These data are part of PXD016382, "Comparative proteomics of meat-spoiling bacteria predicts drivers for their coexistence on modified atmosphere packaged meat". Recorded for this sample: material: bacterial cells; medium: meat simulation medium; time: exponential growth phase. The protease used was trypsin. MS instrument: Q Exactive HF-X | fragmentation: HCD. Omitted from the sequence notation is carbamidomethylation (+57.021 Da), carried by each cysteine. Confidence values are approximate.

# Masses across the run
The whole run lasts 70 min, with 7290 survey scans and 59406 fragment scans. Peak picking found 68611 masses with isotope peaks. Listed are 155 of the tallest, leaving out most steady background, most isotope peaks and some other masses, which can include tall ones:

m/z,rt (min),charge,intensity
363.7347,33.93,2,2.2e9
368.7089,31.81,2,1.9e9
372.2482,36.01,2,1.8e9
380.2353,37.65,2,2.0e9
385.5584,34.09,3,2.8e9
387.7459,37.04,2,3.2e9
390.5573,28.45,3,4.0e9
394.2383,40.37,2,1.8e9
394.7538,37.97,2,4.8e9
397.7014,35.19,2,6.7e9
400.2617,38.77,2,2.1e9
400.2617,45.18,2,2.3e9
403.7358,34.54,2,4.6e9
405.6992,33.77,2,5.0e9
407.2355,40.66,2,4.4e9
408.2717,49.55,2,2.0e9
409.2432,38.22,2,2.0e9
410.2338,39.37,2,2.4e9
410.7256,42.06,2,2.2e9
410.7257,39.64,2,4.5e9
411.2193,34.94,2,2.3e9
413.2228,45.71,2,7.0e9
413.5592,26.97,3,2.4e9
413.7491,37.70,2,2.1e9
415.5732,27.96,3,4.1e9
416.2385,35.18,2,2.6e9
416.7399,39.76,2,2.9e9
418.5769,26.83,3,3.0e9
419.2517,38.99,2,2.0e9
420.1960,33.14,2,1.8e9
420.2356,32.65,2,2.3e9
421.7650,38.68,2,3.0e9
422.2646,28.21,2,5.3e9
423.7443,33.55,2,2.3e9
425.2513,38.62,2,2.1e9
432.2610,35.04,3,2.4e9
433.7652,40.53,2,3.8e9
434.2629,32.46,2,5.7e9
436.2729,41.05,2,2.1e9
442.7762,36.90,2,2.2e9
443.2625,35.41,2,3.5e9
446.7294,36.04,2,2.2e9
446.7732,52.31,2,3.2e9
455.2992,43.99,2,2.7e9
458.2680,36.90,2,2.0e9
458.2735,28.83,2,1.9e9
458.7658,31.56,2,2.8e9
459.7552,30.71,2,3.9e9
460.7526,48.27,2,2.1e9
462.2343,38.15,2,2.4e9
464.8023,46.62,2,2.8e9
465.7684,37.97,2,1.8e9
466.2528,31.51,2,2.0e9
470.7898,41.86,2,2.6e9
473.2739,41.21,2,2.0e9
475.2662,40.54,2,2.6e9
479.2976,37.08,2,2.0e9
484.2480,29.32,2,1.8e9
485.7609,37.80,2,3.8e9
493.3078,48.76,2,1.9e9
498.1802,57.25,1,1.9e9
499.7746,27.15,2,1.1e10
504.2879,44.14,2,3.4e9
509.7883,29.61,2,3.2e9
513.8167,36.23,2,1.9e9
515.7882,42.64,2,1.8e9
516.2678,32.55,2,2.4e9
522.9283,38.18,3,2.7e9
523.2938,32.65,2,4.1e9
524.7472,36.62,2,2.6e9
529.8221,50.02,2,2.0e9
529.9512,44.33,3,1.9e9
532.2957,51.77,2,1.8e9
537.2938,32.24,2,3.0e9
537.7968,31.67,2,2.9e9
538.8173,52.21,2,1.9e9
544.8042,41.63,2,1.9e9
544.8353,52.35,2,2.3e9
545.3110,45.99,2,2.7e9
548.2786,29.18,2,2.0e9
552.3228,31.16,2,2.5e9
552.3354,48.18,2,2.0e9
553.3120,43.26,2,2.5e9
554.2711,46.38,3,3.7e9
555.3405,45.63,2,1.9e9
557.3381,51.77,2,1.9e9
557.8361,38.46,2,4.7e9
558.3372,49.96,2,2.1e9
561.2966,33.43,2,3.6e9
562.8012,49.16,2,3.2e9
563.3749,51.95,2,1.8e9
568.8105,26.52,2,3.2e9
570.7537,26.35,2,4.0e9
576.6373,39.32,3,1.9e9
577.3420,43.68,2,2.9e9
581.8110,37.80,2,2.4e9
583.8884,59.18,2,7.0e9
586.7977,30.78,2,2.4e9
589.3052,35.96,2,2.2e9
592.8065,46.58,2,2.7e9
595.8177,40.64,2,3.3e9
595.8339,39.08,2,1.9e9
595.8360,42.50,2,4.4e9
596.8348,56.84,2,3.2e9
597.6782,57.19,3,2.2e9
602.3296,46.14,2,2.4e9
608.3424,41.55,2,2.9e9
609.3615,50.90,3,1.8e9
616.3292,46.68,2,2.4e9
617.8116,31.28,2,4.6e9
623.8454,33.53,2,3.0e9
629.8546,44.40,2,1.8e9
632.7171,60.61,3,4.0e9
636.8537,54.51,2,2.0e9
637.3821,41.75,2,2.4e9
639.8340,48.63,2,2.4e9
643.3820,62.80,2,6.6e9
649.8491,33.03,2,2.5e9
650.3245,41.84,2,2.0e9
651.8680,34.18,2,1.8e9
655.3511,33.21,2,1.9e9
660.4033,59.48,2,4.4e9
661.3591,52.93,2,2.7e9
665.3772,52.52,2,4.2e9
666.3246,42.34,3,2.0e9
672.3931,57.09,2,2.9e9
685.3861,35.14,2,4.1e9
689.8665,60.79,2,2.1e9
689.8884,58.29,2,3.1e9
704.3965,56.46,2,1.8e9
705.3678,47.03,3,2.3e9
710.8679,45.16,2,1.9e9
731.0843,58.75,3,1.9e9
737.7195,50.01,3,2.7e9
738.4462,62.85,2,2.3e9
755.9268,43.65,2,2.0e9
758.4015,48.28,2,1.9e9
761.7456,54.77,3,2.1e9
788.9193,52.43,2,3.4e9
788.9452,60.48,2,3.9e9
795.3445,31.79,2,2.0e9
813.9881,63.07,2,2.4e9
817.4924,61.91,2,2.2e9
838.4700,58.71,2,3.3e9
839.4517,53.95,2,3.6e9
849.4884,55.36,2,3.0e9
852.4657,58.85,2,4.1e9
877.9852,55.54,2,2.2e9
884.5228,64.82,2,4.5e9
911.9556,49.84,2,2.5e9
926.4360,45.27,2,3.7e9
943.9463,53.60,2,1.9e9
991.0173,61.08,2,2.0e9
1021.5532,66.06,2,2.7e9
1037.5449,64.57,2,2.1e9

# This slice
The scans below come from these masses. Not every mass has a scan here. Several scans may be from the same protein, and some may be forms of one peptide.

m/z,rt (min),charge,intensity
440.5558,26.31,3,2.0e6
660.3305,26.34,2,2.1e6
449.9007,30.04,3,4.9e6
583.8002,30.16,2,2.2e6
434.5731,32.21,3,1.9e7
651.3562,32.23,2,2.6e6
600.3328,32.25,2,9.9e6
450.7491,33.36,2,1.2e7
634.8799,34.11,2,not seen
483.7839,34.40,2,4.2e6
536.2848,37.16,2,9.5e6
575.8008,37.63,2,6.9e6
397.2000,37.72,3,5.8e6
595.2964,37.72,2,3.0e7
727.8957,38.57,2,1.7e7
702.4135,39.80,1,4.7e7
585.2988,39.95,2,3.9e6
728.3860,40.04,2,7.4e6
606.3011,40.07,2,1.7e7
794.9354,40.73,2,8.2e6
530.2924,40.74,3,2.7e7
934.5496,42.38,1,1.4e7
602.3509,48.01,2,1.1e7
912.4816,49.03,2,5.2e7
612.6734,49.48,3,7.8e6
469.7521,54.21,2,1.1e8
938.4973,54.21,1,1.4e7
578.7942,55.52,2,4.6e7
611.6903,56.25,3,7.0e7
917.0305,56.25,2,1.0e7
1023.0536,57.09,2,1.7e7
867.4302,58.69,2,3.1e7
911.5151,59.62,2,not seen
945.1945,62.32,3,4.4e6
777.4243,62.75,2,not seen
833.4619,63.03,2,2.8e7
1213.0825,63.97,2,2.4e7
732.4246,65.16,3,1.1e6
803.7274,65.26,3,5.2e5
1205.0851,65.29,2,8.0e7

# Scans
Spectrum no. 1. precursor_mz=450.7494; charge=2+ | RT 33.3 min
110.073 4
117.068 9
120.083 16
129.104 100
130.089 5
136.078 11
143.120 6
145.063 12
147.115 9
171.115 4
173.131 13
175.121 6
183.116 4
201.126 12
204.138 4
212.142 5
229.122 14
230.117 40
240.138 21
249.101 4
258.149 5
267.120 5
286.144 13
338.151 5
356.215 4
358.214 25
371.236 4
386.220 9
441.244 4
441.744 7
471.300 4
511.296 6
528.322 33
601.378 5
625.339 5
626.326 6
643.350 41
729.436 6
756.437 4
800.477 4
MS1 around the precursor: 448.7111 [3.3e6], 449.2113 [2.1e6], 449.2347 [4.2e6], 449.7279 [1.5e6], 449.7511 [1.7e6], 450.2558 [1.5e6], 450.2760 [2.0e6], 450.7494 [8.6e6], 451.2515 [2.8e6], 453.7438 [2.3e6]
Peptide: GSLDGIKPN
P(correct): 99%
Source protein: Cell shape-determining protein MreC (mreC, A0A1D2KDT8)
Fragment matches: {"a2+": 117.068, "GI-CO internal": 143.120, "b2+": 145.063, "GI internal": 171.115, "SL-CO internal": 173.131, "SL-H2O internal": 183.116, "SL internal": 201.126, "LD internal": 229.122, "y2+": 230.117, "b3-H2O+": 240.138, "b3+": 258.149, "LDG internal": 286.144, "y3+": 358.214, "parent-H2O++": 441.744, "y4+": 471.300, "y5-NH3+": 511.296, "y5+": 528.322, "y6-H2O+": 625.339, "y6-NH3+": 626.326, "y6+": 643.350, "y7+": 756.437}

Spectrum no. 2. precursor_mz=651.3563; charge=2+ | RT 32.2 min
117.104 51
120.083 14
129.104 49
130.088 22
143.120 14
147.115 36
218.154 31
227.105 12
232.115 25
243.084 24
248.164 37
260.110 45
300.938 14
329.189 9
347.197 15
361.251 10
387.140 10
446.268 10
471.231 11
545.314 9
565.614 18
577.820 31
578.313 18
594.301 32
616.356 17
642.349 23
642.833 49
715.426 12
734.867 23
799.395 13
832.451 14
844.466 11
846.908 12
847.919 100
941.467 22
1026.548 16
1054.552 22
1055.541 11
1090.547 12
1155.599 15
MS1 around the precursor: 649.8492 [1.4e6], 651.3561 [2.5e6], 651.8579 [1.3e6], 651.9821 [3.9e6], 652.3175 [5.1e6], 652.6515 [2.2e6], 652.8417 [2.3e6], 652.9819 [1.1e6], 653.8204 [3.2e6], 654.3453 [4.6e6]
Peptide: FPERPEGQLTK
P(correct): 90%
Source protein: Ribonuclease 3 (rnc, A0A1D2KVZ1)
Fragment matches: {"Imm-F": 120.083, "y1-H2O+": 129.104, "y1-NH3+": 130.088, "y1+": 147.115, "y2+": 248.164, "y6-H2O++": 329.189, "y3+": 361.251, "b8++": 471.231, "y10++": 577.820, "parent-H2O++": 642.349, "parent-NH3++": 642.833, "b8+": 941.467, "a9+": 1026.548, "b9+": 1054.552, "b10+": 1155.599}

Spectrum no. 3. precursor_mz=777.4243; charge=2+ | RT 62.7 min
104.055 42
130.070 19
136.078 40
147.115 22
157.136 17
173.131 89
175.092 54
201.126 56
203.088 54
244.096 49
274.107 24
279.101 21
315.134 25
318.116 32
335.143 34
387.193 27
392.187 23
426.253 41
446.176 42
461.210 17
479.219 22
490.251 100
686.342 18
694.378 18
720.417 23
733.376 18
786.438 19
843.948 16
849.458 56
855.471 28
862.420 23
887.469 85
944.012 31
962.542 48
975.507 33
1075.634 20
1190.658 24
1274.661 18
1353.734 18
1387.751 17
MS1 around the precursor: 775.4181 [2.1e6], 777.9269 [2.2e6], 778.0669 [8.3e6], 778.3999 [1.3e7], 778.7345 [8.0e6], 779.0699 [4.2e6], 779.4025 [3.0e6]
Peptide: SIYDLIENAQFIK
P(correct): 99%
Source protein: Inosine-5'-monophosphate dehydrogenase (guaB, A0A1D2KFH5)
Fragment matches: {"Imm-Y": 136.078, "y1+": 147.115, "a2+": 173.131, "b2+": 201.126, "ENA internal": 315.134, "IYD internal": 392.187, "b4-H2O+": 461.210, "b4+": 479.219, "y6+": 720.417, "y7+": 849.458, "y8+": 962.542, "y9+": 1075.634, "y10+": 1190.658, "y11+": 1353.734}

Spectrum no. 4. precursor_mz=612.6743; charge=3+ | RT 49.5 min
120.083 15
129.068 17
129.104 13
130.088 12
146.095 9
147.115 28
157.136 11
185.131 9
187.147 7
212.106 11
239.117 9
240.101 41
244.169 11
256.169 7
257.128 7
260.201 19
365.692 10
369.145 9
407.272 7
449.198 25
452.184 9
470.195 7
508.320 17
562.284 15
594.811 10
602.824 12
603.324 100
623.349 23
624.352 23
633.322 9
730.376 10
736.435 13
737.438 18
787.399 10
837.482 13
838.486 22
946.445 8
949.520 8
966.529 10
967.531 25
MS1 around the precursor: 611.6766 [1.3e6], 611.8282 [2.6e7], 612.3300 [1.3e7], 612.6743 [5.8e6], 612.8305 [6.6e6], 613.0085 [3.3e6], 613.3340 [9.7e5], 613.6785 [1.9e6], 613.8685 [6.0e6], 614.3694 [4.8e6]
Peptide: AIIAIHDTTLGPALGGCR
P(correct): 90%
Source protein: Branched-chain amino acid dehydrogenase (bcd, A0A1D2KIR8)
Fragment matches: {"a2+": 157.136, "b2+": 185.131, "y7++": 365.692, "y4+": 449.198, "y5+": 562.284, "y6+": 633.322, "y7+": 730.376, "y8+": 787.399}

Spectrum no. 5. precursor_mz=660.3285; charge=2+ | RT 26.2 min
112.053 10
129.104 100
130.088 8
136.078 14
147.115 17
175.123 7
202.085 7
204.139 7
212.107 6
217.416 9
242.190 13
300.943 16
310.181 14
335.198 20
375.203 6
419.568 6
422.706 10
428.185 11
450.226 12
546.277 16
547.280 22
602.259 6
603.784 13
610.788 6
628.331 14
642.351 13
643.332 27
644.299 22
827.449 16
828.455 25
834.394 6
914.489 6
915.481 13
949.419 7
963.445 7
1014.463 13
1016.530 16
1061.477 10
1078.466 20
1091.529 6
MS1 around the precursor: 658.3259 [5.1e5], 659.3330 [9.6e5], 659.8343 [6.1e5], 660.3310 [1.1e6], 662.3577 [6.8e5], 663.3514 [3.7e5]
Peptide: LKETM[Oxidation]NNYYK
P(correct): 99%
Source protein: Phospholipase (CNY62_07680, A0A1D2KBV0)
Fragment matches: {"y1-H2O+": 129.104, "y1-NH3+": 130.088, "Imm-Y": 136.078, "y1+": 147.115, "b2+": 242.190, "y2+": 310.181, "y9++": 603.784, "parent-CH4SO++": 628.331, "y7+": 949.419, "y8-CH4SO+": 1014.463, "y8+": 1078.466}

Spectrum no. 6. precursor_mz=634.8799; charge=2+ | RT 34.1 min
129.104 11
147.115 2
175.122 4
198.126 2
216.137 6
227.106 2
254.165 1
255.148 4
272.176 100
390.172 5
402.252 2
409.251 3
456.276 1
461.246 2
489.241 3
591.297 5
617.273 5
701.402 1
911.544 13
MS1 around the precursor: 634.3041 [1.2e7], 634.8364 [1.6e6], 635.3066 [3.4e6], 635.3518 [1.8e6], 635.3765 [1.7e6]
Peptide: AASKPIIADGGIR
P(correct): 90%
Source protein: GMP reductase (guaC, A0A1D2KGK5)
Fragment matches: {"y1+": 175.122, "y4+": 402.252, "y9++": 456.276, "y7+": 701.402, "y9+": 911.544}

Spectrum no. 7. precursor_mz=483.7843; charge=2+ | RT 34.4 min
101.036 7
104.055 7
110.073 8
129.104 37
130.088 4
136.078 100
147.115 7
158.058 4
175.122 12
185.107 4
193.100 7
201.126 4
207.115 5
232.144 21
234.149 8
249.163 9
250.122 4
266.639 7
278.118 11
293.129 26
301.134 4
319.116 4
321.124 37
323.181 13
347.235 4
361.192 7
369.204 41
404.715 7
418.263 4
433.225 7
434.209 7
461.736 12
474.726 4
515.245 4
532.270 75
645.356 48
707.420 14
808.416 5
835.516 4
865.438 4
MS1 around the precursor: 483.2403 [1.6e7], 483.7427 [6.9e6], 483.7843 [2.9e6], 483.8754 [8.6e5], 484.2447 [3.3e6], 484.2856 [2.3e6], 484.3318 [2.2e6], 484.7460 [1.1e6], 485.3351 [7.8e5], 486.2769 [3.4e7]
Peptide: MKNFVISK
P(correct): 90%
Source protein: Aminotransferase (aspB, A0A1D2K806)
Fragment matches: {"Imm-M": 104.055, "y1-H2O+": 129.104, "y1-NH3+": 130.088, "y1+": 147.115, "y2+": 234.149, "y3+": 347.235, "y7++": 418.263, "y6+": 707.420, "y7+": 835.516}

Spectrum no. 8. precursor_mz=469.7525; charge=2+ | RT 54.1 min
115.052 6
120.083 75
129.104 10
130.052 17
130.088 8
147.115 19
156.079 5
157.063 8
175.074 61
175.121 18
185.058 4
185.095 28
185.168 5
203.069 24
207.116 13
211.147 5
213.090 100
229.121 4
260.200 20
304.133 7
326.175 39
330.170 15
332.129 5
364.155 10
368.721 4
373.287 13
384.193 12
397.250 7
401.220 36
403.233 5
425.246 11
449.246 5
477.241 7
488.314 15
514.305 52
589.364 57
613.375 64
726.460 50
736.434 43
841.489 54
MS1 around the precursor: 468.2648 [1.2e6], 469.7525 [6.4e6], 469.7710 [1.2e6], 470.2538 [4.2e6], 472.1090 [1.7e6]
Peptide: DSFTDLLK
P(correct): 99%
Source protein: Asp23/Gls24 family envelope stress response protein (CNY62_11820, A0A1D2JXP4)
Fragment matches: {"Imm-F": 120.083, "y1-H2O+": 129.104, "y1-NH3+": 130.088, "y1+": 147.115, "a2+": 175.074, "b2-H2O+": 185.058, "b2+": 203.069, "y2+": 260.200, "TDL internal": 330.170, "b3-H2O+": 332.129, "FTD internal": 364.155, "y6++": 368.721, "y3+": 373.287, "y7-H2O++": 403.233, "FTDL internal": 477.241, "y4+": 488.314, "y5+": 589.364, "y6+": 736.434}

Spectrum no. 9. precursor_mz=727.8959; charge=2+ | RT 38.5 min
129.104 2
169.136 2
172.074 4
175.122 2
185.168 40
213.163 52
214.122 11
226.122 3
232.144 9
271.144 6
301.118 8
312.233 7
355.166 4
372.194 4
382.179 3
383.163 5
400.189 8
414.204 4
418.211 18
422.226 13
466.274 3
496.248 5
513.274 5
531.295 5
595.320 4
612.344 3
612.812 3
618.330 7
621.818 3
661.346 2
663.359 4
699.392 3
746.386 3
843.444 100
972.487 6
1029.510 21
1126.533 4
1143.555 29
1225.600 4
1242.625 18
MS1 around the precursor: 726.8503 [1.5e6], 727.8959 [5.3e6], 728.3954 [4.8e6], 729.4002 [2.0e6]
Peptide: LVVNGEPQSIGEGR
P(correct): 99%
Source protein: Ribonuclease 3 (rnc, A0A1D2KVZ1)
Fragment matches: {"NG internal": 172.074, "y1+": 175.122, "a2+": 185.168, "b2+": 213.163, "VN internal": 214.122, "PQ internal": 226.122, "y2+": 232.144, "VNG internal": 271.144, "NGE internal": 301.118, "b3+": 312.233, "EPQ internal": 355.166, "VNGE internal": 400.189, "y4+": 418.211, "y8++": 422.226, "b5-NH3+": 466.274, "y5+": 531.295, "b6-NH3+": 595.320, "b6+": 612.344, "y12-H2O++": 612.812, "y6+": 618.330, "y12++": 621.818, "y7+": 746.386, "y8+": 843.444, "y9+": 972.487, "y10+": 1029.510, "y11-NH3+": 1126.533, "y11+": 1143.555, "y12-NH3+": 1225.600, "y12+": 1242.625}

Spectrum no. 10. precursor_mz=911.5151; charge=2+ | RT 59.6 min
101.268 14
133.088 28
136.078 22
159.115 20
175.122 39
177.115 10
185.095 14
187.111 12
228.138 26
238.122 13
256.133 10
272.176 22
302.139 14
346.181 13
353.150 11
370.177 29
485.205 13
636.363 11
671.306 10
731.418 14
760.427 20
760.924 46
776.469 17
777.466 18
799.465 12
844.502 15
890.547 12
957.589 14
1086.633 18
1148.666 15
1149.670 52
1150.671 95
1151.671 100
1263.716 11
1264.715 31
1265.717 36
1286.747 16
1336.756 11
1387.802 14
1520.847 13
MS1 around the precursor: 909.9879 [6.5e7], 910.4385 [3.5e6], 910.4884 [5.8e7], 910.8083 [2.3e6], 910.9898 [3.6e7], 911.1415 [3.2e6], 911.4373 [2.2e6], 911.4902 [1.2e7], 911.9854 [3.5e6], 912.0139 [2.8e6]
Peptide: ISYATSLELLEEAVKR
P(correct): 90%
Source protein: Aminotransferase (aspB, A0A1D2K806)
Fragment matches: {"Imm-Y": 136.078, "y1+": 175.122, "b3-H2O+": 346.181, "y6+": 731.418, "y7+": 844.502, "y8+": 957.589, "y9+": 1086.633, "y11+": 1286.747, "y12+": 1387.802}

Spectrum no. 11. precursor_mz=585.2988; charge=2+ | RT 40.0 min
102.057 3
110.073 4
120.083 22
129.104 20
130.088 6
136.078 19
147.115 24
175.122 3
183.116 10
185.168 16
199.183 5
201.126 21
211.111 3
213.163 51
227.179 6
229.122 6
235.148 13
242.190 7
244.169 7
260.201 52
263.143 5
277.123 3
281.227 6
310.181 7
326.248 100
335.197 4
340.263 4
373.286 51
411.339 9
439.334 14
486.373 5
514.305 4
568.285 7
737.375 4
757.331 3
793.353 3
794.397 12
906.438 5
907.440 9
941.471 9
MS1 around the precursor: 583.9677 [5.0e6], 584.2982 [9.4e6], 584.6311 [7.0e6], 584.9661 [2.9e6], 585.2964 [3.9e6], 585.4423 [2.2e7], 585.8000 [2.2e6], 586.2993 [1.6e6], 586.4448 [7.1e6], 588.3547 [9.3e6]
Peptide: EVFGSDSLTSK
P(correct): 99%
Source protein: Branched-chain amino acid dehydrogenase (bcd, A0A1D2KIR8)
Fragment matches: {"a1+": 102.057, "Imm-F": 120.083, "y1-H2O+": 129.104, "y1-NH3+": 130.088, "y1+": 147.115, "a2+": 201.126, "b2-H2O+": 211.111, "b2+": 229.122, "y3+": 335.197, "y7+": 737.375, "y8+": 794.397, "y9+": 941.471}

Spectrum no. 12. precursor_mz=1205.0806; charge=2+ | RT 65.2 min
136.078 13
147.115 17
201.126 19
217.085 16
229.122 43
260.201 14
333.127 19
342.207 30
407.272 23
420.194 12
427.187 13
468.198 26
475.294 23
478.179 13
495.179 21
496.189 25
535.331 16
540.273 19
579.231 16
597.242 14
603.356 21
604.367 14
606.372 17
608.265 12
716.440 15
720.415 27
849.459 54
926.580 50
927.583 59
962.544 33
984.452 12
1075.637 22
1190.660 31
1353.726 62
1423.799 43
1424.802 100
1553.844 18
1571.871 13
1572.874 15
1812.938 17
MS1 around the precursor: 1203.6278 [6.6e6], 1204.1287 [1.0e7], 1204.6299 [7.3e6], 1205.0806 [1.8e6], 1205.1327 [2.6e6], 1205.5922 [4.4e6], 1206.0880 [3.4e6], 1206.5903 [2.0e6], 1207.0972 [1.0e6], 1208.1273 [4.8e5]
Against scan 3, this peptide measures about 855.31 Da heavier. Shared peaks include scan 3's y1+, y6+, y7+, y8+, y9+, y10+ and y11+.
Peptide: SGMGYTGSDSIYDLIENAQFIK
P(correct): 99%
Source protein: Inosine-5'-monophosphate dehydrogenase (guaB, A0A1D2KFH5)
Fragment matches: {"Imm-Y": 136.078, "y1+": 147.115, "SI internal": 201.126, "y2+": 260.201, "b4+": 333.127, "y3+": 407.272, "a5+": 468.198, "b5-H2O+": 478.179, "b5+": 496.189, "y4+": 535.331, "b6-H2O+": 579.231, "b6+": 597.242, "y5+": 606.372, "y6+": 720.415, "y7+": 849.459, "y8+": 962.544, "y9+": 1075.637, "y10+": 1190.660, "y11+": 1353.726, "y13+": 1553.844, "y16+": 1812.938}
Likely interfering peptide: DLLSEYDFPGDDIPIIQGSALK (2+), giving b2+ 229.122, b3+ 342.207, y5+ 475.294, y6+ 603.356, y7+ 716.440, y9+ 926.580, y14+ 1423.799

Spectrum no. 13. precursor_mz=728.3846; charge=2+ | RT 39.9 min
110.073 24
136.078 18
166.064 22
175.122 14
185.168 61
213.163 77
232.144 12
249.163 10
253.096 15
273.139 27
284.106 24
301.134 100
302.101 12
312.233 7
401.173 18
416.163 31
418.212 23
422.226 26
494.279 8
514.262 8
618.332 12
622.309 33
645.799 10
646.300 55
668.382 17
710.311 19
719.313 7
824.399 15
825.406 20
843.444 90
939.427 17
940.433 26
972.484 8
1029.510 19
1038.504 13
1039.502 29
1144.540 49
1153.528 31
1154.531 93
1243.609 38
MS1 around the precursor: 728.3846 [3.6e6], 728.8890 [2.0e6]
Relative to scan 9, this peptide measures about 0.98 Da heavier. Shared peaks include scan 9's y1+, y2+, y4+, y6+, y8+, y8++, y9+ and y10+. Shifted by that mass, divided by the ion's charge: that scan's y11+ to 1144.540, y12+ to 1243.609, y12++ to 622.309.
Peptide: LVVN[Deamidated]GEPQSIGEGR
P(correct): 99%
Source protein: Ribonuclease 3 (rnc, A0A1D2KVZ1)
Fragment matches: {"y1+": 175.122, "a2+": 185.168, "b2+": 213.163, "y2+": 232.144, "N[Deamidated]GE internal": 302.101, "b3+": 312.233, "VN[Deamidated]GE internal": 401.173, "y4+": 418.212, "y8++": 422.226, "y6+": 618.332, "y12++": 622.309, "y8+": 843.444, "y9+": 972.484, "y10+": 1029.510, "y11+": 1144.540, "y12+": 1243.609}

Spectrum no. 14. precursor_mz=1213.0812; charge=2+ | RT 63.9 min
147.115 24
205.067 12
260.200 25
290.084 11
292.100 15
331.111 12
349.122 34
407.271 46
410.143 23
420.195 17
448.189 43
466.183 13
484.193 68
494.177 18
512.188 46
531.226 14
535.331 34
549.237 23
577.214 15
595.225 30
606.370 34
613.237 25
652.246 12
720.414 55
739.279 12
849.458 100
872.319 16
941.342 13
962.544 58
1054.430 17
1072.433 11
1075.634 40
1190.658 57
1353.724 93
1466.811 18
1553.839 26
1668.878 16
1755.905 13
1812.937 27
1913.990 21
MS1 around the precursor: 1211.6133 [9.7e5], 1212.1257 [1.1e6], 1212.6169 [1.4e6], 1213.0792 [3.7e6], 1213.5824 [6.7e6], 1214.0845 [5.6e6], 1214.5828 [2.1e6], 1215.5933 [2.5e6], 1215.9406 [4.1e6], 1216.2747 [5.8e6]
Against scan 12, this peptide measures about 16.00 Da heavier. The peaks in common include that scan's y6+, y7+, y8+, y9+, y10+, y11+, y13+ and y16+. Moved by the same mass: that scan's b4+ to 349.122, b5+ to 512.188, b6+ to 613.237.
Peptide: SGM[Oxidation]GYTGSDSIYDLIENAQFIK
P(correct): 99%
Source protein: Inosine-5'-monophosphate dehydrogenase (guaB, A0A1D2KFH5)
Fragment matches: {"y1+": 147.115, "GM[Oxidation] internal": 205.067, "y2+": 260.200, "b3+": 292.100, "b4-H2O+": 331.111, "b4+": 349.122, "y3+": 407.271, "b5-CH4SO+": 448.189, "a5+": 484.193, "b5-H2O+": 494.177, "b5+": 512.188, "y4+": 535.331, "b6-CH4SO+": 549.237, "b6-H2O+": 595.225, "y5+": 606.370, "b6+": 613.237, "b7-H2O+": 652.246, "y6+": 720.414, "b8-H2O+": 739.279, "y7+": 849.458, "b9+": 872.319, "b10-H2O+": 941.342, "y8+": 962.544, "b11-H2O+": 1054.430, "b11+": 1072.433, "y9+": 1075.634, "y10+": 1190.658, "y11+": 1353.724, "y12+": 1466.811, "y13+": 1553.839, "y14+": 1668.878, "y15+": 1755.905, "y16+": 1812.937, "y17+": 1913.990}

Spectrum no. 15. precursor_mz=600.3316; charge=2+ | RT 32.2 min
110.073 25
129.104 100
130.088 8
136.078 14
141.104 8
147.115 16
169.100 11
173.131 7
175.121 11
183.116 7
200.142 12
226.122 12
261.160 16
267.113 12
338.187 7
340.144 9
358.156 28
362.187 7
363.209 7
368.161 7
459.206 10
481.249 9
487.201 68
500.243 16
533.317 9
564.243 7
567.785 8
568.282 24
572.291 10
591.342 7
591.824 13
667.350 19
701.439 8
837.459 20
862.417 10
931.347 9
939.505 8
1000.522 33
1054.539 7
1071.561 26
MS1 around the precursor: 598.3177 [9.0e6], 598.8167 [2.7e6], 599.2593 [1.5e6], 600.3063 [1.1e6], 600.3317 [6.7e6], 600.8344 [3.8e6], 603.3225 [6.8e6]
Peptide: KAYGIVSGYNK
P(correct): 99%
Source protein: Cell shape-determining protein MreC (mreC, A0A1D2KDT8)
Fragment matches: {"y1-H2O+": 129.104, "y1-NH3+": 130.088, "Imm-Y": 136.078, "y1+": 147.115, "b2-NH3+": 183.116, "b2+": 200.142, "y2+": 261.160, "b3+": 363.209, "y4+": 481.249, "b5+": 533.317, "y5+": 568.282, "parent-NH3++": 591.824, "y6+": 667.350, "y8+": 837.459, "b9+": 939.505, "y9+": 1000.522, "y10-NH3+": 1054.539, "y10+": 1071.561}

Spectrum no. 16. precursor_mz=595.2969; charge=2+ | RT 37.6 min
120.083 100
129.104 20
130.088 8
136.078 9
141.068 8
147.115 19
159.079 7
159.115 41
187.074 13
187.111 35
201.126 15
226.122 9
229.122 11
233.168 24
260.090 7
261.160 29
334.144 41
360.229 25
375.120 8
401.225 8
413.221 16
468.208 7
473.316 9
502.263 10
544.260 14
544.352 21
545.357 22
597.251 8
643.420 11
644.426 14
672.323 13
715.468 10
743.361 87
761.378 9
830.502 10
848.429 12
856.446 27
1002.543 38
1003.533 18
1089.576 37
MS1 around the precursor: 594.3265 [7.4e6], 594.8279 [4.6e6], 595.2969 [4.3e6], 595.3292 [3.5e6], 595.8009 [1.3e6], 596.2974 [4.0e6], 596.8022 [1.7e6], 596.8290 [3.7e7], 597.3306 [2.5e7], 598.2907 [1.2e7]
Peptide: ADFIAQMHEK
P(correct): 99%
Source protein: GMP reductase (guaC, A0A1D2KGK5)
Fragment matches: {"Imm-F": 120.083, "y1-H2O+": 129.104, "y1-NH3+": 130.088, "y1+": 147.115, "a2+": 159.079, "b2+": 187.074, "b3+": 334.144, "y3+": 413.221, "AQMH internal": 468.208, "y8++": 502.263, "y4+": 544.260, "y5+": 672.323, "y6+": 743.361, "y7+": 856.446}
Likely interfering peptide: VSGDDAVAIVNK (2+), giving b2+ 187.111, y2+ 261.160, y3+ 360.229, y4+ 473.316, y5+ 544.352, y6+ 643.420

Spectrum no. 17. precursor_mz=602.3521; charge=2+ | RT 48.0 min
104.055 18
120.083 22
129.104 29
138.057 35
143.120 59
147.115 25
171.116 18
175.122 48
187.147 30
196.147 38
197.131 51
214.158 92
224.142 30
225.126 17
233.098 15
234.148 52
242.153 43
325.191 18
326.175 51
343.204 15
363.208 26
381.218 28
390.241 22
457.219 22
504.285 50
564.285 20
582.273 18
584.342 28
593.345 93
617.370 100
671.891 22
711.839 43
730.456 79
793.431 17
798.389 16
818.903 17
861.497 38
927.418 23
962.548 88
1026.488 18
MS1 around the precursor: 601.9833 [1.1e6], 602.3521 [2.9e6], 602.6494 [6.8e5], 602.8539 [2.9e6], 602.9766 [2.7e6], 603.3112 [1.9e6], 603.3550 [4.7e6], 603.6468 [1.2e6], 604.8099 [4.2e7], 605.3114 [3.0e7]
Peptide: QLTMIINGVSK
P(correct): 99%
Source protein: Aminotransferase (aspB, A0A1D2K806)
Fragment matches: {"Imm-M": 104.055, "y1-H2O+": 129.104, "y1+": 147.115, "a2+": 214.158, "b2-H2O+": 224.142, "b2-NH3+": 225.126, "TM internal": 233.098, "y2+": 234.148, "b2+": 242.153, "b3-H2O+": 325.191, "b3-NH3+": 326.175, "b3+": 343.204, "y4+": 390.241, "b4-NH3+": 457.219, "y5+": 504.285, "parent-H2O++": 593.345, "y6+": 617.370, "y7+": 730.456, "y8+": 861.497, "y9+": 962.548}

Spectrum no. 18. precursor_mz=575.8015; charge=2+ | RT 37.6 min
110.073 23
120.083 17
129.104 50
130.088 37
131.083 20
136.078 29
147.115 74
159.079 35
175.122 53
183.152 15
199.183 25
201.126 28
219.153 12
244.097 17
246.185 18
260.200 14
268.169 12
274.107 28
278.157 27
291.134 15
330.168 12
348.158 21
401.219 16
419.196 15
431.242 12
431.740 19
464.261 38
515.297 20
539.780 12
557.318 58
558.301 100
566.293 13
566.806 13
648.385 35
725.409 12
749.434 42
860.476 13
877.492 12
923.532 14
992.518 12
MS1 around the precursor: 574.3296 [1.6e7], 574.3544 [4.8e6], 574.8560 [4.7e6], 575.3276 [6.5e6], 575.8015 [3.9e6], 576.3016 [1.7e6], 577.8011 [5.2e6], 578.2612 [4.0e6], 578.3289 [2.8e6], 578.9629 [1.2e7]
Peptide: TGDQTAISVMK
P(correct): 99%
Source protein: Aminotransferase (aspB, A0A1D2K806)
Fragment matches: {"y1-H2O+": 129.104, "y1-NH3+": 130.088, "a2+": 131.083, "y1+": 147.115, "b2+": 159.079, "b3+": 274.107, "y2+": 278.157, "y4+": 464.261, "y6+": 648.385, "y7+": 749.434, "y8-NH3+": 860.476, "y8+": 877.492, "y9+": 992.518}

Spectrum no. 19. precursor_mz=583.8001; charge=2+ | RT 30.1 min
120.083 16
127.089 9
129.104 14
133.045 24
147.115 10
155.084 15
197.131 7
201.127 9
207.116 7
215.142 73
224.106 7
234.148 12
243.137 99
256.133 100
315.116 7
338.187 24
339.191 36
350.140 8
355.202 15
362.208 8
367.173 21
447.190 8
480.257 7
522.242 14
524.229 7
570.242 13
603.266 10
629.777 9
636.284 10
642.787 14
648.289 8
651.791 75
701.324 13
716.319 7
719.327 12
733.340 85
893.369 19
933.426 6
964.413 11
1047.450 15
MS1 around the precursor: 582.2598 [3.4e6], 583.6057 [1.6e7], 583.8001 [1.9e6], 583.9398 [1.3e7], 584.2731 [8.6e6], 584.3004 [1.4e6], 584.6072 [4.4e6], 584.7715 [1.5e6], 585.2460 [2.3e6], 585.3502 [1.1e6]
Peptide: TGDQTAISVM[Oxidation]K
P(correct): 35%
Source protein: Aminotransferase (aspB, A0A1D2K806), if the peptide is right
Fragment matches: {"y1+": 147.115, "y4+": 480.257}

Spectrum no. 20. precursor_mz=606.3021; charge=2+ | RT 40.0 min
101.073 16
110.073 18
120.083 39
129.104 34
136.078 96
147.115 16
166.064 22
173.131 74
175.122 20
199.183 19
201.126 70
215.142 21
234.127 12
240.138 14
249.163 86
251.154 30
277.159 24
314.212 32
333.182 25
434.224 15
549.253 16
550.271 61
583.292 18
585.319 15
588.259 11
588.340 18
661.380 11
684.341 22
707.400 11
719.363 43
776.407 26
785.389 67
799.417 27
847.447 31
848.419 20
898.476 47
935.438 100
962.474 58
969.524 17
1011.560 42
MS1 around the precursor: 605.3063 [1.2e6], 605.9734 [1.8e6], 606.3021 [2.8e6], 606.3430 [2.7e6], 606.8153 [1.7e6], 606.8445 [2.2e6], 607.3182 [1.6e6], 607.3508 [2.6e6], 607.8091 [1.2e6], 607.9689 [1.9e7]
Peptide: YLSEGIDCVR
P(correct): 99%
Source protein: Ribonuclease 3 (rnc, A0A1D2KVZ1)
Fragment matches: {"Imm-Y": 136.078, "y1+": 175.122, "a2+": 249.163, "b2+": 277.159, "y3+": 434.224, "y4+": 549.253, "y6+": 719.363, "y8+": 935.438}

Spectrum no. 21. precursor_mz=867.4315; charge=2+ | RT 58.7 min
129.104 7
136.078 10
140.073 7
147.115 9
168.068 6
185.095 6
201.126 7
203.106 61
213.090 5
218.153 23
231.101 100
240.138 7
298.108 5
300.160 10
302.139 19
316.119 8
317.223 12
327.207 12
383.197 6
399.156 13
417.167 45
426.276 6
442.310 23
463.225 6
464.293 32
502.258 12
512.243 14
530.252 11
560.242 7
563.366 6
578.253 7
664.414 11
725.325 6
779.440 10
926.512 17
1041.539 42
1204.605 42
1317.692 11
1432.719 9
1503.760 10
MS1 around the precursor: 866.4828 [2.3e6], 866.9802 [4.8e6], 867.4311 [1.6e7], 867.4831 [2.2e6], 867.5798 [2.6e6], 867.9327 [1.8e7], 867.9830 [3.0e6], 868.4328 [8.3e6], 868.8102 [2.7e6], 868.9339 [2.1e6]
Peptide: TEADLYDFDTVFVAK
P(correct): 99%
Source protein: Cell shape-determining protein MreC (mreC, A0A1D2KDT8)
Fragment matches: {"y1-H2O+": 129.104, "Imm-Y": 136.078, "y1+": 147.115, "y2-NH3+": 201.126, "a2+": 203.106, "b2-H2O+": 213.090, "y2+": 218.153, "b2+": 231.101, "EAD-H2O internal": 298.108, "ADL internal": 300.160, "b3+": 302.139, "EAD internal": 316.119, "y3+": 317.223, "b4-H2O+": 399.156, "b4+": 417.167, "ADLY internal": 463.225, "y4+": 464.293, "a5+": 502.258, "b5-H2O+": 512.243, "b5+": 530.252, "y5+": 563.366, "y6+": 664.414, "y7+": 779.440, "y8+": 926.512, "y9+": 1041.539, "y10+": 1204.605, "y11+": 1317.692, "y12+": 1432.719, "y13+": 1503.760}

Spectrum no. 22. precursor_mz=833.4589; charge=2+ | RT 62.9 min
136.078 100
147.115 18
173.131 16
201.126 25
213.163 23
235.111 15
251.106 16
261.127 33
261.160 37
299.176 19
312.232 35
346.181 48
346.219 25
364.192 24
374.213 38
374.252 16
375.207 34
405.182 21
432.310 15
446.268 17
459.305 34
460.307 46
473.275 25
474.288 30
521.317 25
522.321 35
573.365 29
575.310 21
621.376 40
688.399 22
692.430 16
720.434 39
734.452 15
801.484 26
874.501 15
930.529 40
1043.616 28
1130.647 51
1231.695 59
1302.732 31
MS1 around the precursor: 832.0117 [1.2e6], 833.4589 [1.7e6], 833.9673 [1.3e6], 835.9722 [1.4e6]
Against scan 10, the neutral mass is about 156.11 Da lighter. Moved by the same mass: scan 10's y6+ to 575.310 (y5+ here), y7+ to 688.399 (y6+ here), y8+ to 801.484 (y7+ here), y9+ to 930.529 (y8+ here), y11+ to 1130.647 (y10+ here).
Peptide: ISYATSLELLEEAVK
P(correct): 90%
Source protein: Aminotransferase (aspB, A0A1D2K806)
Fragment matches: {"Imm-Y": 136.078, "y1+": 147.115, "a2+": 173.131, "b2+": 201.126, "YA internal": 235.111, "SY internal": 251.106, "b3-H2O+": 346.181, "b3+": 364.192, "y4+": 446.268, "y5+": 575.310, "y6+": 688.399, "y7+": 801.484, "y8+": 930.529, "y9+": 1043.616, "y10+": 1130.647, "y11+": 1231.695, "y12+": 1302.732}

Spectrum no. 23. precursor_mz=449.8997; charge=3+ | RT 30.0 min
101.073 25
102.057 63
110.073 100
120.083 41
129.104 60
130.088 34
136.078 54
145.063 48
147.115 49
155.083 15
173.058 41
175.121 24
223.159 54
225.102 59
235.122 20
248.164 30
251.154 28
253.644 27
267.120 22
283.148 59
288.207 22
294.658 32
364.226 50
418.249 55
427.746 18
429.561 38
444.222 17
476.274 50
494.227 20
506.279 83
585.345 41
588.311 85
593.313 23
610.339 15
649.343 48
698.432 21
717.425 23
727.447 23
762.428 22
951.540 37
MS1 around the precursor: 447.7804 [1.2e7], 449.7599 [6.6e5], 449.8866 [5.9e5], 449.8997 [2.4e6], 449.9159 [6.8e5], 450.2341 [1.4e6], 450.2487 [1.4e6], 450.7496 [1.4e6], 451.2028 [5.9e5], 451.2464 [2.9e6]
Peptide: [Carbamyl]-ESHPHDIQITK
P(correct): 85%
Source protein: Inosine-5'-monophosphate dehydrogenase (guaB, A0A1D2KFH5)
Fragment matches: {"Imm-Q": 101.073, "Imm-E": 102.057, "Imm-H": 110.073, "y1-H2O+": 129.104, "y1-NH3+": 130.088, "a1+": 145.063, "y1+": 147.115, "b1+": 173.058, "y2+": 248.164, "y7++": 427.746, "parent-NH3+++": 444.222, "y8++": 476.274, "b8++": 494.227, "y6+": 717.425, "y8+": 951.540}

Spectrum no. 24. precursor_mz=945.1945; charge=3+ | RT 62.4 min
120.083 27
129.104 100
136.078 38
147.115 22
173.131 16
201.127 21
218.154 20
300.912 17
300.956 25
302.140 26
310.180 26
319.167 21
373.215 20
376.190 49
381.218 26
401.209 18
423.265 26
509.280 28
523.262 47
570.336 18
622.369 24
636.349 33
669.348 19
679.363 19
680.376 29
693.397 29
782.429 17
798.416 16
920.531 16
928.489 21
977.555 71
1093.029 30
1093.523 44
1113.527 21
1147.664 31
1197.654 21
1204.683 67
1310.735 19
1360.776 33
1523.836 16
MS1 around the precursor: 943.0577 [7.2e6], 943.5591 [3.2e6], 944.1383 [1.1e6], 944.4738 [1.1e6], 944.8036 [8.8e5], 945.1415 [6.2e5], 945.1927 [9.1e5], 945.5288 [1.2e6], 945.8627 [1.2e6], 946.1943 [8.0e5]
Peptide: VSDVKPGQ[Deamidated]WIAIYGIGGLGNLAIQYAK as its M+1 isotope
P(correct): 65%
Other contenders: VSDVKPGQWIAIYGIGGLGNLAIQYAK as its M+2 isotope, probability 25%
The extra dalton could be deamidation or an isotope peak.
Source protein: Alcohol dehydrogenase (adhP, A0A2R7ZZ46, Carnobacterium divergens)
Fragment matches (top candidate): {"y1-H2O+": 129.104, "Imm-Y": 136.078, "y1+": 147.115, "y2-NH3+": 201.127, "y2+": 218.154, "b3+": 302.140, "a4+": 373.215, "y3+": 381.218, "b4+": 401.209, "y4+": 509.280, "y5+": 622.369, "y6+": 693.397, "y8+": 920.531, "y9+": 977.555, "y11+": 1147.664, "y12+": 1204.683}

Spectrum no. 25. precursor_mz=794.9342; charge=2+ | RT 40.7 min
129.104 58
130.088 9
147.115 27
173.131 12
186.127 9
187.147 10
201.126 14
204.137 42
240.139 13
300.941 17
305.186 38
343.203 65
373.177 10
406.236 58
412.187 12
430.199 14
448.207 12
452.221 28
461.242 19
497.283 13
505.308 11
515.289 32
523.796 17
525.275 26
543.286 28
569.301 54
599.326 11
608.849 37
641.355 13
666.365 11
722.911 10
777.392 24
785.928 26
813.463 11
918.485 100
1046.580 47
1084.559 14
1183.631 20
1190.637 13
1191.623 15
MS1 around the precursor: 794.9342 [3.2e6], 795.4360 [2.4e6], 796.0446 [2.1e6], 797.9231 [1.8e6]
Peptide: GSLDGIKPNMAVTTGK
P(correct): 99%
Source protein: Cell shape-determining protein MreC (mreC, A0A1D2KDT8)
Fragment matches: {"y1-H2O+": 129.104, "y1-NH3+": 130.088, "y1+": 147.115, "SL-CO internal": 173.131, "y2-H2O+": 186.127, "SL internal": 201.126, "y2+": 204.137, "b3-H2O+": 240.139, "y3+": 305.186, "b4+": 373.177, "y4+": 406.236, "b5-H2O+": 412.187, "b5+": 430.199, "y5+": 505.308, "a6+": 515.289, "y10++": 523.796, "b6-H2O+": 525.275, "b6+": 543.286, "y12++": 608.849, "y13++": 666.365, "y14++": 722.911, "parent-H2O++": 785.928, "y9+": 918.485, "y10+": 1046.580, "b11+": 1084.559, "b12+": 1183.631}

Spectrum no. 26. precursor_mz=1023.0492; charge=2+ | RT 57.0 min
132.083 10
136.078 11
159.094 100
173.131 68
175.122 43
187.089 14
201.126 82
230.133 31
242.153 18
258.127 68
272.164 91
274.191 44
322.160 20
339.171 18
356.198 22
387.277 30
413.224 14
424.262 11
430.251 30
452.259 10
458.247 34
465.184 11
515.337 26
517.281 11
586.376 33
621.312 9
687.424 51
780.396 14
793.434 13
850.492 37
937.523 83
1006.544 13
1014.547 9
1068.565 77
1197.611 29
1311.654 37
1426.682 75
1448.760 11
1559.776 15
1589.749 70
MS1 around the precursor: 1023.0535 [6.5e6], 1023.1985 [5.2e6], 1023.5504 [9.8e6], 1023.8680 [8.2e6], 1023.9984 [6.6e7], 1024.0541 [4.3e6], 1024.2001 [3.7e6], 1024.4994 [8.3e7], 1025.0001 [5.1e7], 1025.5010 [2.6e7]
Peptide: QLNIQAEEINVYIQDVR
P(correct): 99%
Source protein: Asp23/Gls24 family envelope stress response protein (CNY62_11820, A0A1D2JXP4)
Fragment matches: {"Imm-Y": 136.078, "y1+": 175.122, "b2+": 242.153, "y2+": 274.191, "b3-NH3+": 339.171, "b3+": 356.198, "b4-NH3+": 452.259, "y4+": 517.281, "b7-NH3+": 780.396, "y6+": 793.434, "y8+": 1006.544, "parent-NH3++": 1014.547, "y12+": 1448.760}
Likely interfering peptide: TVAWYDNEMSYTAQLVR (2+), giving b2+ 201.126, b3+ 272.164, y3+ 387.277, b4+ 458.247, y4+ 515.337, y5+ 586.376, b5+ 621.312, y6+ 687.424, y7+ 850.492, y8+ 937.523, y9+ 1068.565, y10+ 1197.611, y11+ 1311.654, y12+ 1426.682, y13+ 1589.749

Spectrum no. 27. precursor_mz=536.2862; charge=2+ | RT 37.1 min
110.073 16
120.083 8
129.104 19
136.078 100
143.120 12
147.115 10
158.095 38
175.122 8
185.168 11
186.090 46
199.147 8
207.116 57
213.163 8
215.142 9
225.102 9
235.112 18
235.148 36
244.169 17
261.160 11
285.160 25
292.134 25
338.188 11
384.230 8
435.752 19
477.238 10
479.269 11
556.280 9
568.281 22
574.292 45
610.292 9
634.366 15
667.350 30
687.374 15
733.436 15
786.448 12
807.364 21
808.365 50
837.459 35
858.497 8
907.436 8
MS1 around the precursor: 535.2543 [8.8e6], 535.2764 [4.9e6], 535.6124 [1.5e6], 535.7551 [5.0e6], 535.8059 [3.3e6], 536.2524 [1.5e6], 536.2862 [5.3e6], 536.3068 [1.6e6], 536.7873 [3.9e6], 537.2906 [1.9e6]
Compared with scan 15, this peptide measures about 128.09 Da lighter. The peaks in common include scan 15's y1+, y2+, y5+, y6+ and y8+. Moved by the same mass: scan 15's b3+ to 235.112 (b2+ here).
Peptide: AYGIVSGYNK
P(correct): 99%
Source protein: Cell shape-determining protein MreC (mreC, A0A1D2KDT8)
Fragment matches: {"y1-H2O+": 129.104, "Imm-Y": 136.078, "y1+": 147.115, "a2+": 207.116, "b2+": 235.112, "y2+": 261.160, "b3+": 292.134, "y5+": 568.281, "y6+": 667.350, "y8+": 837.459, "b9-H2O+": 907.436}

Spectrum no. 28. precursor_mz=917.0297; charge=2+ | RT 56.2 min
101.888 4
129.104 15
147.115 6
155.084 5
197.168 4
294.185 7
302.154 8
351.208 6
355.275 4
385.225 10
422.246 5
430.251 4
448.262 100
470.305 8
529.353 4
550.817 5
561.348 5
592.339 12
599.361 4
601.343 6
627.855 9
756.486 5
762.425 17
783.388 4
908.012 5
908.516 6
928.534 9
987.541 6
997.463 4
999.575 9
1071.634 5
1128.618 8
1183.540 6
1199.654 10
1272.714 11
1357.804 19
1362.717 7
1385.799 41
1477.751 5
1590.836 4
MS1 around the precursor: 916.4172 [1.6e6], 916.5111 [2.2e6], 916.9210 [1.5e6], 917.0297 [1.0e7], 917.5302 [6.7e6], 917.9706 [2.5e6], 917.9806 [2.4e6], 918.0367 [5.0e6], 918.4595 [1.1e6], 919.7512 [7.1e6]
Peptide: RLDTIYPQITAIPGFK
P(correct): 99%
Source protein: Aminotransferase (aspB, A0A1D2K806)
Fragment matches: {"y1-H2O+": 129.104, "y1+": 147.115, "PG internal": 155.084, "y2+": 294.185, "PGF internal": 302.154, "y3+": 351.208, "b3+": 385.225, "y4-H2O+": 430.251, "y4+": 448.262, "b9++": 550.817, "y5+": 561.348, "b10-H2O++": 592.339, "b5+": 599.361, "b10++": 601.343, "b11-H2O++": 627.855, "b6+": 762.425, "parent-NH3++": 908.516, "b8+": 987.541, "y10+": 1071.634, "b11+": 1272.714, "a12+": 1357.804, "b12+": 1385.799}
Likely interfering peptide: KLLDYAEAGDNIGALLR (2+), giving b3+ 355.275, b4+ 470.305, y5+ 529.353, y7+ 756.486, y9+ 928.534, y10+ 999.575, y11+ 1128.618, y12+ 1199.654, y13+ 1362.717, y14+ 1477.751, y15+ 1590.836

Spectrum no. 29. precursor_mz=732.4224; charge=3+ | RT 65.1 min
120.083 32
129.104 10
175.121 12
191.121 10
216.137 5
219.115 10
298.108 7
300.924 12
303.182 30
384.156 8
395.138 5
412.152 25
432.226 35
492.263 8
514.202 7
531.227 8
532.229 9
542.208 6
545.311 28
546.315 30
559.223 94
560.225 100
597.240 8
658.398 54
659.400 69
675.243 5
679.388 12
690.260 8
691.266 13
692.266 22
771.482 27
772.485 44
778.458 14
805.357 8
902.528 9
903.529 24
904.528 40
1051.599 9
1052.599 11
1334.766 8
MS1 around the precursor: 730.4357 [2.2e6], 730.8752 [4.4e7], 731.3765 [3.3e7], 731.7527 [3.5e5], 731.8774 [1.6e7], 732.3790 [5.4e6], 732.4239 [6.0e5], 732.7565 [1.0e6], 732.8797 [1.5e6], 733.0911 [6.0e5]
Peptide: FASNIISKPVNFVVGIFSGAK
P(correct): 55%
Source protein: Cell shape-determining protein MreC (mreC, A0A1D2KDT8), if the peptide is right
Fragment matches: {"Imm-F": 120.083, "y1-H2O+": 129.104, "a2+": 191.121, "b2+": 219.115, "y7+": 679.388, "y8+": 778.458, "y13+": 1334.766}

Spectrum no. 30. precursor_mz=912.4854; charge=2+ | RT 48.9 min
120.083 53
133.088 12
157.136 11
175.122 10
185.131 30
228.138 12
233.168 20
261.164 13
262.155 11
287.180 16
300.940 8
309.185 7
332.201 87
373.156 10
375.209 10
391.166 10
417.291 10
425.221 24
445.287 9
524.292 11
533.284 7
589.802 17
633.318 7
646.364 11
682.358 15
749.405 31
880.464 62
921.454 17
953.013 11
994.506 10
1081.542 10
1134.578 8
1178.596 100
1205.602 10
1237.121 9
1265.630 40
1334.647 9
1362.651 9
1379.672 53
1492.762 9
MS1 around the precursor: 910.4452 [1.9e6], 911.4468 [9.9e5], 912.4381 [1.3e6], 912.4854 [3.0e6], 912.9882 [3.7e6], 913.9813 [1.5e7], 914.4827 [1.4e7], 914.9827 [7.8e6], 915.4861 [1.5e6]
Peptide: ALFINSPSNPTGTVYSR
P(correct): 99%
Source protein: Aminotransferase (aspB, A0A1D2K806)
Fragment matches: {"Imm-F": 120.083, "a2+": 157.136, "y1+": 175.122, "b2+": 185.131, "IN internal": 228.138, "LF-CO internal": 233.168, "LF internal": 261.164, "y2+": 262.155, "b3+": 332.201, "FIN internal": 375.209, "a4+": 417.291, "y3+": 425.221, "b4+": 445.287, "y4+": 524.292, "y11++": 589.802, "y12++": 633.318, "b6+": 646.364, "y6+": 682.358, "y8+": 880.464, "y9+": 994.506, "y10+": 1081.542, "y11+": 1178.596, "y12+": 1265.630, "y13-NH3+": 1362.651, "y13+": 1379.672, "y14+": 1492.762}

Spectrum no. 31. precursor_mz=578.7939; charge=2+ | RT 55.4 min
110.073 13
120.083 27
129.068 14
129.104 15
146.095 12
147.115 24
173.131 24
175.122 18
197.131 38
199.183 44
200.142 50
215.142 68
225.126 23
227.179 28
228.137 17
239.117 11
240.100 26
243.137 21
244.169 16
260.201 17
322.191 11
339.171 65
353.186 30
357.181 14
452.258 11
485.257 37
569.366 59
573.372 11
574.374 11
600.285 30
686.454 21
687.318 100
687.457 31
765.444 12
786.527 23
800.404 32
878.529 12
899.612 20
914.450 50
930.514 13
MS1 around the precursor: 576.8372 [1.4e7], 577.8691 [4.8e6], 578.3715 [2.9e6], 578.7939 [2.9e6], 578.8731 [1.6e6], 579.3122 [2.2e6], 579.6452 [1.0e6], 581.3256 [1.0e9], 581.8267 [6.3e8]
Peptide: ELNLSDYFR
P(correct): 99%
Source protein: Ribonuclease 3 (rnc, A0A1D2KVZ1)
Fragment matches: {"Imm-F": 120.083, "y1+": 175.122, "LN-CO internal": 200.142, "a2+": 215.142, "b2-H2O+": 225.126, "LN internal": 228.137, "b2+": 243.137, "y2+": 322.191, "b3-H2O+": 339.171, "b3+": 357.181, "b4-H2O+": 452.258, "y3+": 485.257, "y4+": 600.285, "y5+": 687.318, "y6+": 800.404, "y7+": 914.450}

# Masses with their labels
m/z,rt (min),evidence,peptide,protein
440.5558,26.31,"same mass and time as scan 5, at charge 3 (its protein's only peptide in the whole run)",LKETM[Oxidation]NNYYK,Phospholipase (A0A1D2KBV0) (rests on one peptide)
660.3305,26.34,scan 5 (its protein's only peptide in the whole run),LKETM[Oxidation]NNYYK,Phospholipase (A0A1D2KBV0) (rests on one peptide)
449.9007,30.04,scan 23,[Carbamyl]-ESHPHDIQITK,guaB
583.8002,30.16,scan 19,TGDQTAISVM[Oxidation]K (only a guess),"aspB, if the peptide is right"
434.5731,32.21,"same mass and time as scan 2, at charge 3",FPERPEGQLTK,rnc
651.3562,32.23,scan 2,FPERPEGQLTK,rnc
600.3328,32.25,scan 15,KAYGIVSGYNK,mreC
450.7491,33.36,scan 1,GSLDGIKPN,mreC
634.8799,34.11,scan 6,AASKPIIADGGIR,guaC
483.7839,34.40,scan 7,MKNFVISK,aspB
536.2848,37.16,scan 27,AYGIVSGYNK,mreC
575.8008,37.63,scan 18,TGDQTAISVMK,aspB
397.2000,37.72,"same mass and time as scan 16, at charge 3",ADFIAQMHEK,guaC
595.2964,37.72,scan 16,ADFIAQMHEK,guaC
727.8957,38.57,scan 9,LVVNGEPQSIGEGR,rnc
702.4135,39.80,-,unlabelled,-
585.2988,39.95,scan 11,EVFGSDSLTSK,bcd
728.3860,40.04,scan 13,LVVN[Deamidated]GEPQSIGEGR,rnc
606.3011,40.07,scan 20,YLSEGIDCVR,rnc
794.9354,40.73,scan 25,GSLDGIKPNMAVTTGK,mreC
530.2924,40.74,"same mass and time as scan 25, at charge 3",GSLDGIKPNMAVTTGK,mreC
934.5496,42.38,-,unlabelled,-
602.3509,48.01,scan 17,QLTMIINGVSK,aspB
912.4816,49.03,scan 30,ALFINSPSNPTGTVYSR,aspB
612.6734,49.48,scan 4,AIIAIHDTTLGPALGGCR,bcd
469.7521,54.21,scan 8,DSFTDLLK,Asp23/Gls24 family envelope stress response protein (A0A1D2JXP4)
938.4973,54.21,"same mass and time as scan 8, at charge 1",DSFTDLLK,Asp23/Gls24 family envelope stress response protein (A0A1D2JXP4)
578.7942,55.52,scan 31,ELNLSDYFR,rnc
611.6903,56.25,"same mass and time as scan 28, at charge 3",RLDTIYPQITAIPGFK,aspB
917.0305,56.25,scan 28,RLDTIYPQITAIPGFK,aspB
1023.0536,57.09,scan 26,QLNIQAEEINVYIQDVR,Asp23/Gls24 family envelope stress response protein (A0A1D2JXP4)
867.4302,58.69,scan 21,TEADLYDFDTVFVAK,mreC
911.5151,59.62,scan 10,ISYATSLELLEEAVKR,aspB
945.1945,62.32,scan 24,VSDVKPGQ[Deamidated]WIAIYGIGGLGNLAIQYAK as its M+1 isotope (uncertain),adhP
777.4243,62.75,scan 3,SIYDLIENAQFIK,guaB
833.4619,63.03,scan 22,ISYATSLELLEEAVK,aspB
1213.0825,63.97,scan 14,SGM[Oxidation]GYTGSDSIYDLIENAQFIK,guaB
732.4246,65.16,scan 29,FASNIISKPVNFVVGIFSGAK (uncertain),"mreC, if the peptide is right"
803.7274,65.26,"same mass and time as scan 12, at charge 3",SGMGYTGSDSIYDLIENAQFIK,guaB
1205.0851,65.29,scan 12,SGMGYTGSDSIYDLIENAQFIK,guaB

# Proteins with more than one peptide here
- Scans 1, 15, 21, 25 and 27: 5 peptides of Cell shape-determining protein MreC (mreC, A0A1D2KDT8). These scans cover residues 140-155, 194-204 and 262-276 of its 283 residues. Scan 29 may belong here too.
- Scans 2, 9, 13, 20 and 31: 4 peptides of Ribonuclease 3 (rnc, A0A1D2KVZ1). These scans cover residues 65-75, 92-100, 129-138 and 196-209 of its 233 residues.
- Scans 3, 12, 14 and 23: 3 peptides of Inosine-5'-monophosphate dehydrogenase (guaB, A0A1D2KFH5). These scans cover residues 443-464 and 472-482 of its 491 residues.
- Scans 4 and 11: 2 peptides of Branched-chain amino acid dehydrogenase (bcd, A0A1D2KIR8). These scans cover residues 26-43 and 163-173 of its 366 residues.
- Scans 6 and 16: 2 peptides of GMP reductase (guaC, A0A1D2KGK5). These scans cover residues 75-84 and 199-211 of its 324 residues.
- Scans 7, 10, 17, 18, 22, 28 and 30: 7 peptides of Aminotransferase (aspB, A0A1D2K806). These scans cover residues 168-184, 229-239, 285-295, 301-316 and 371-394 of its 396 residues. Scan 19 may belong here too.
- Scans 8 and 26: 2 peptides of Asp23/Gls24 family envelope stress response protein (CNY62_11820, A0A1D2JXP4). These scans cover residues 44-51 and 100-116 of its 120 residues.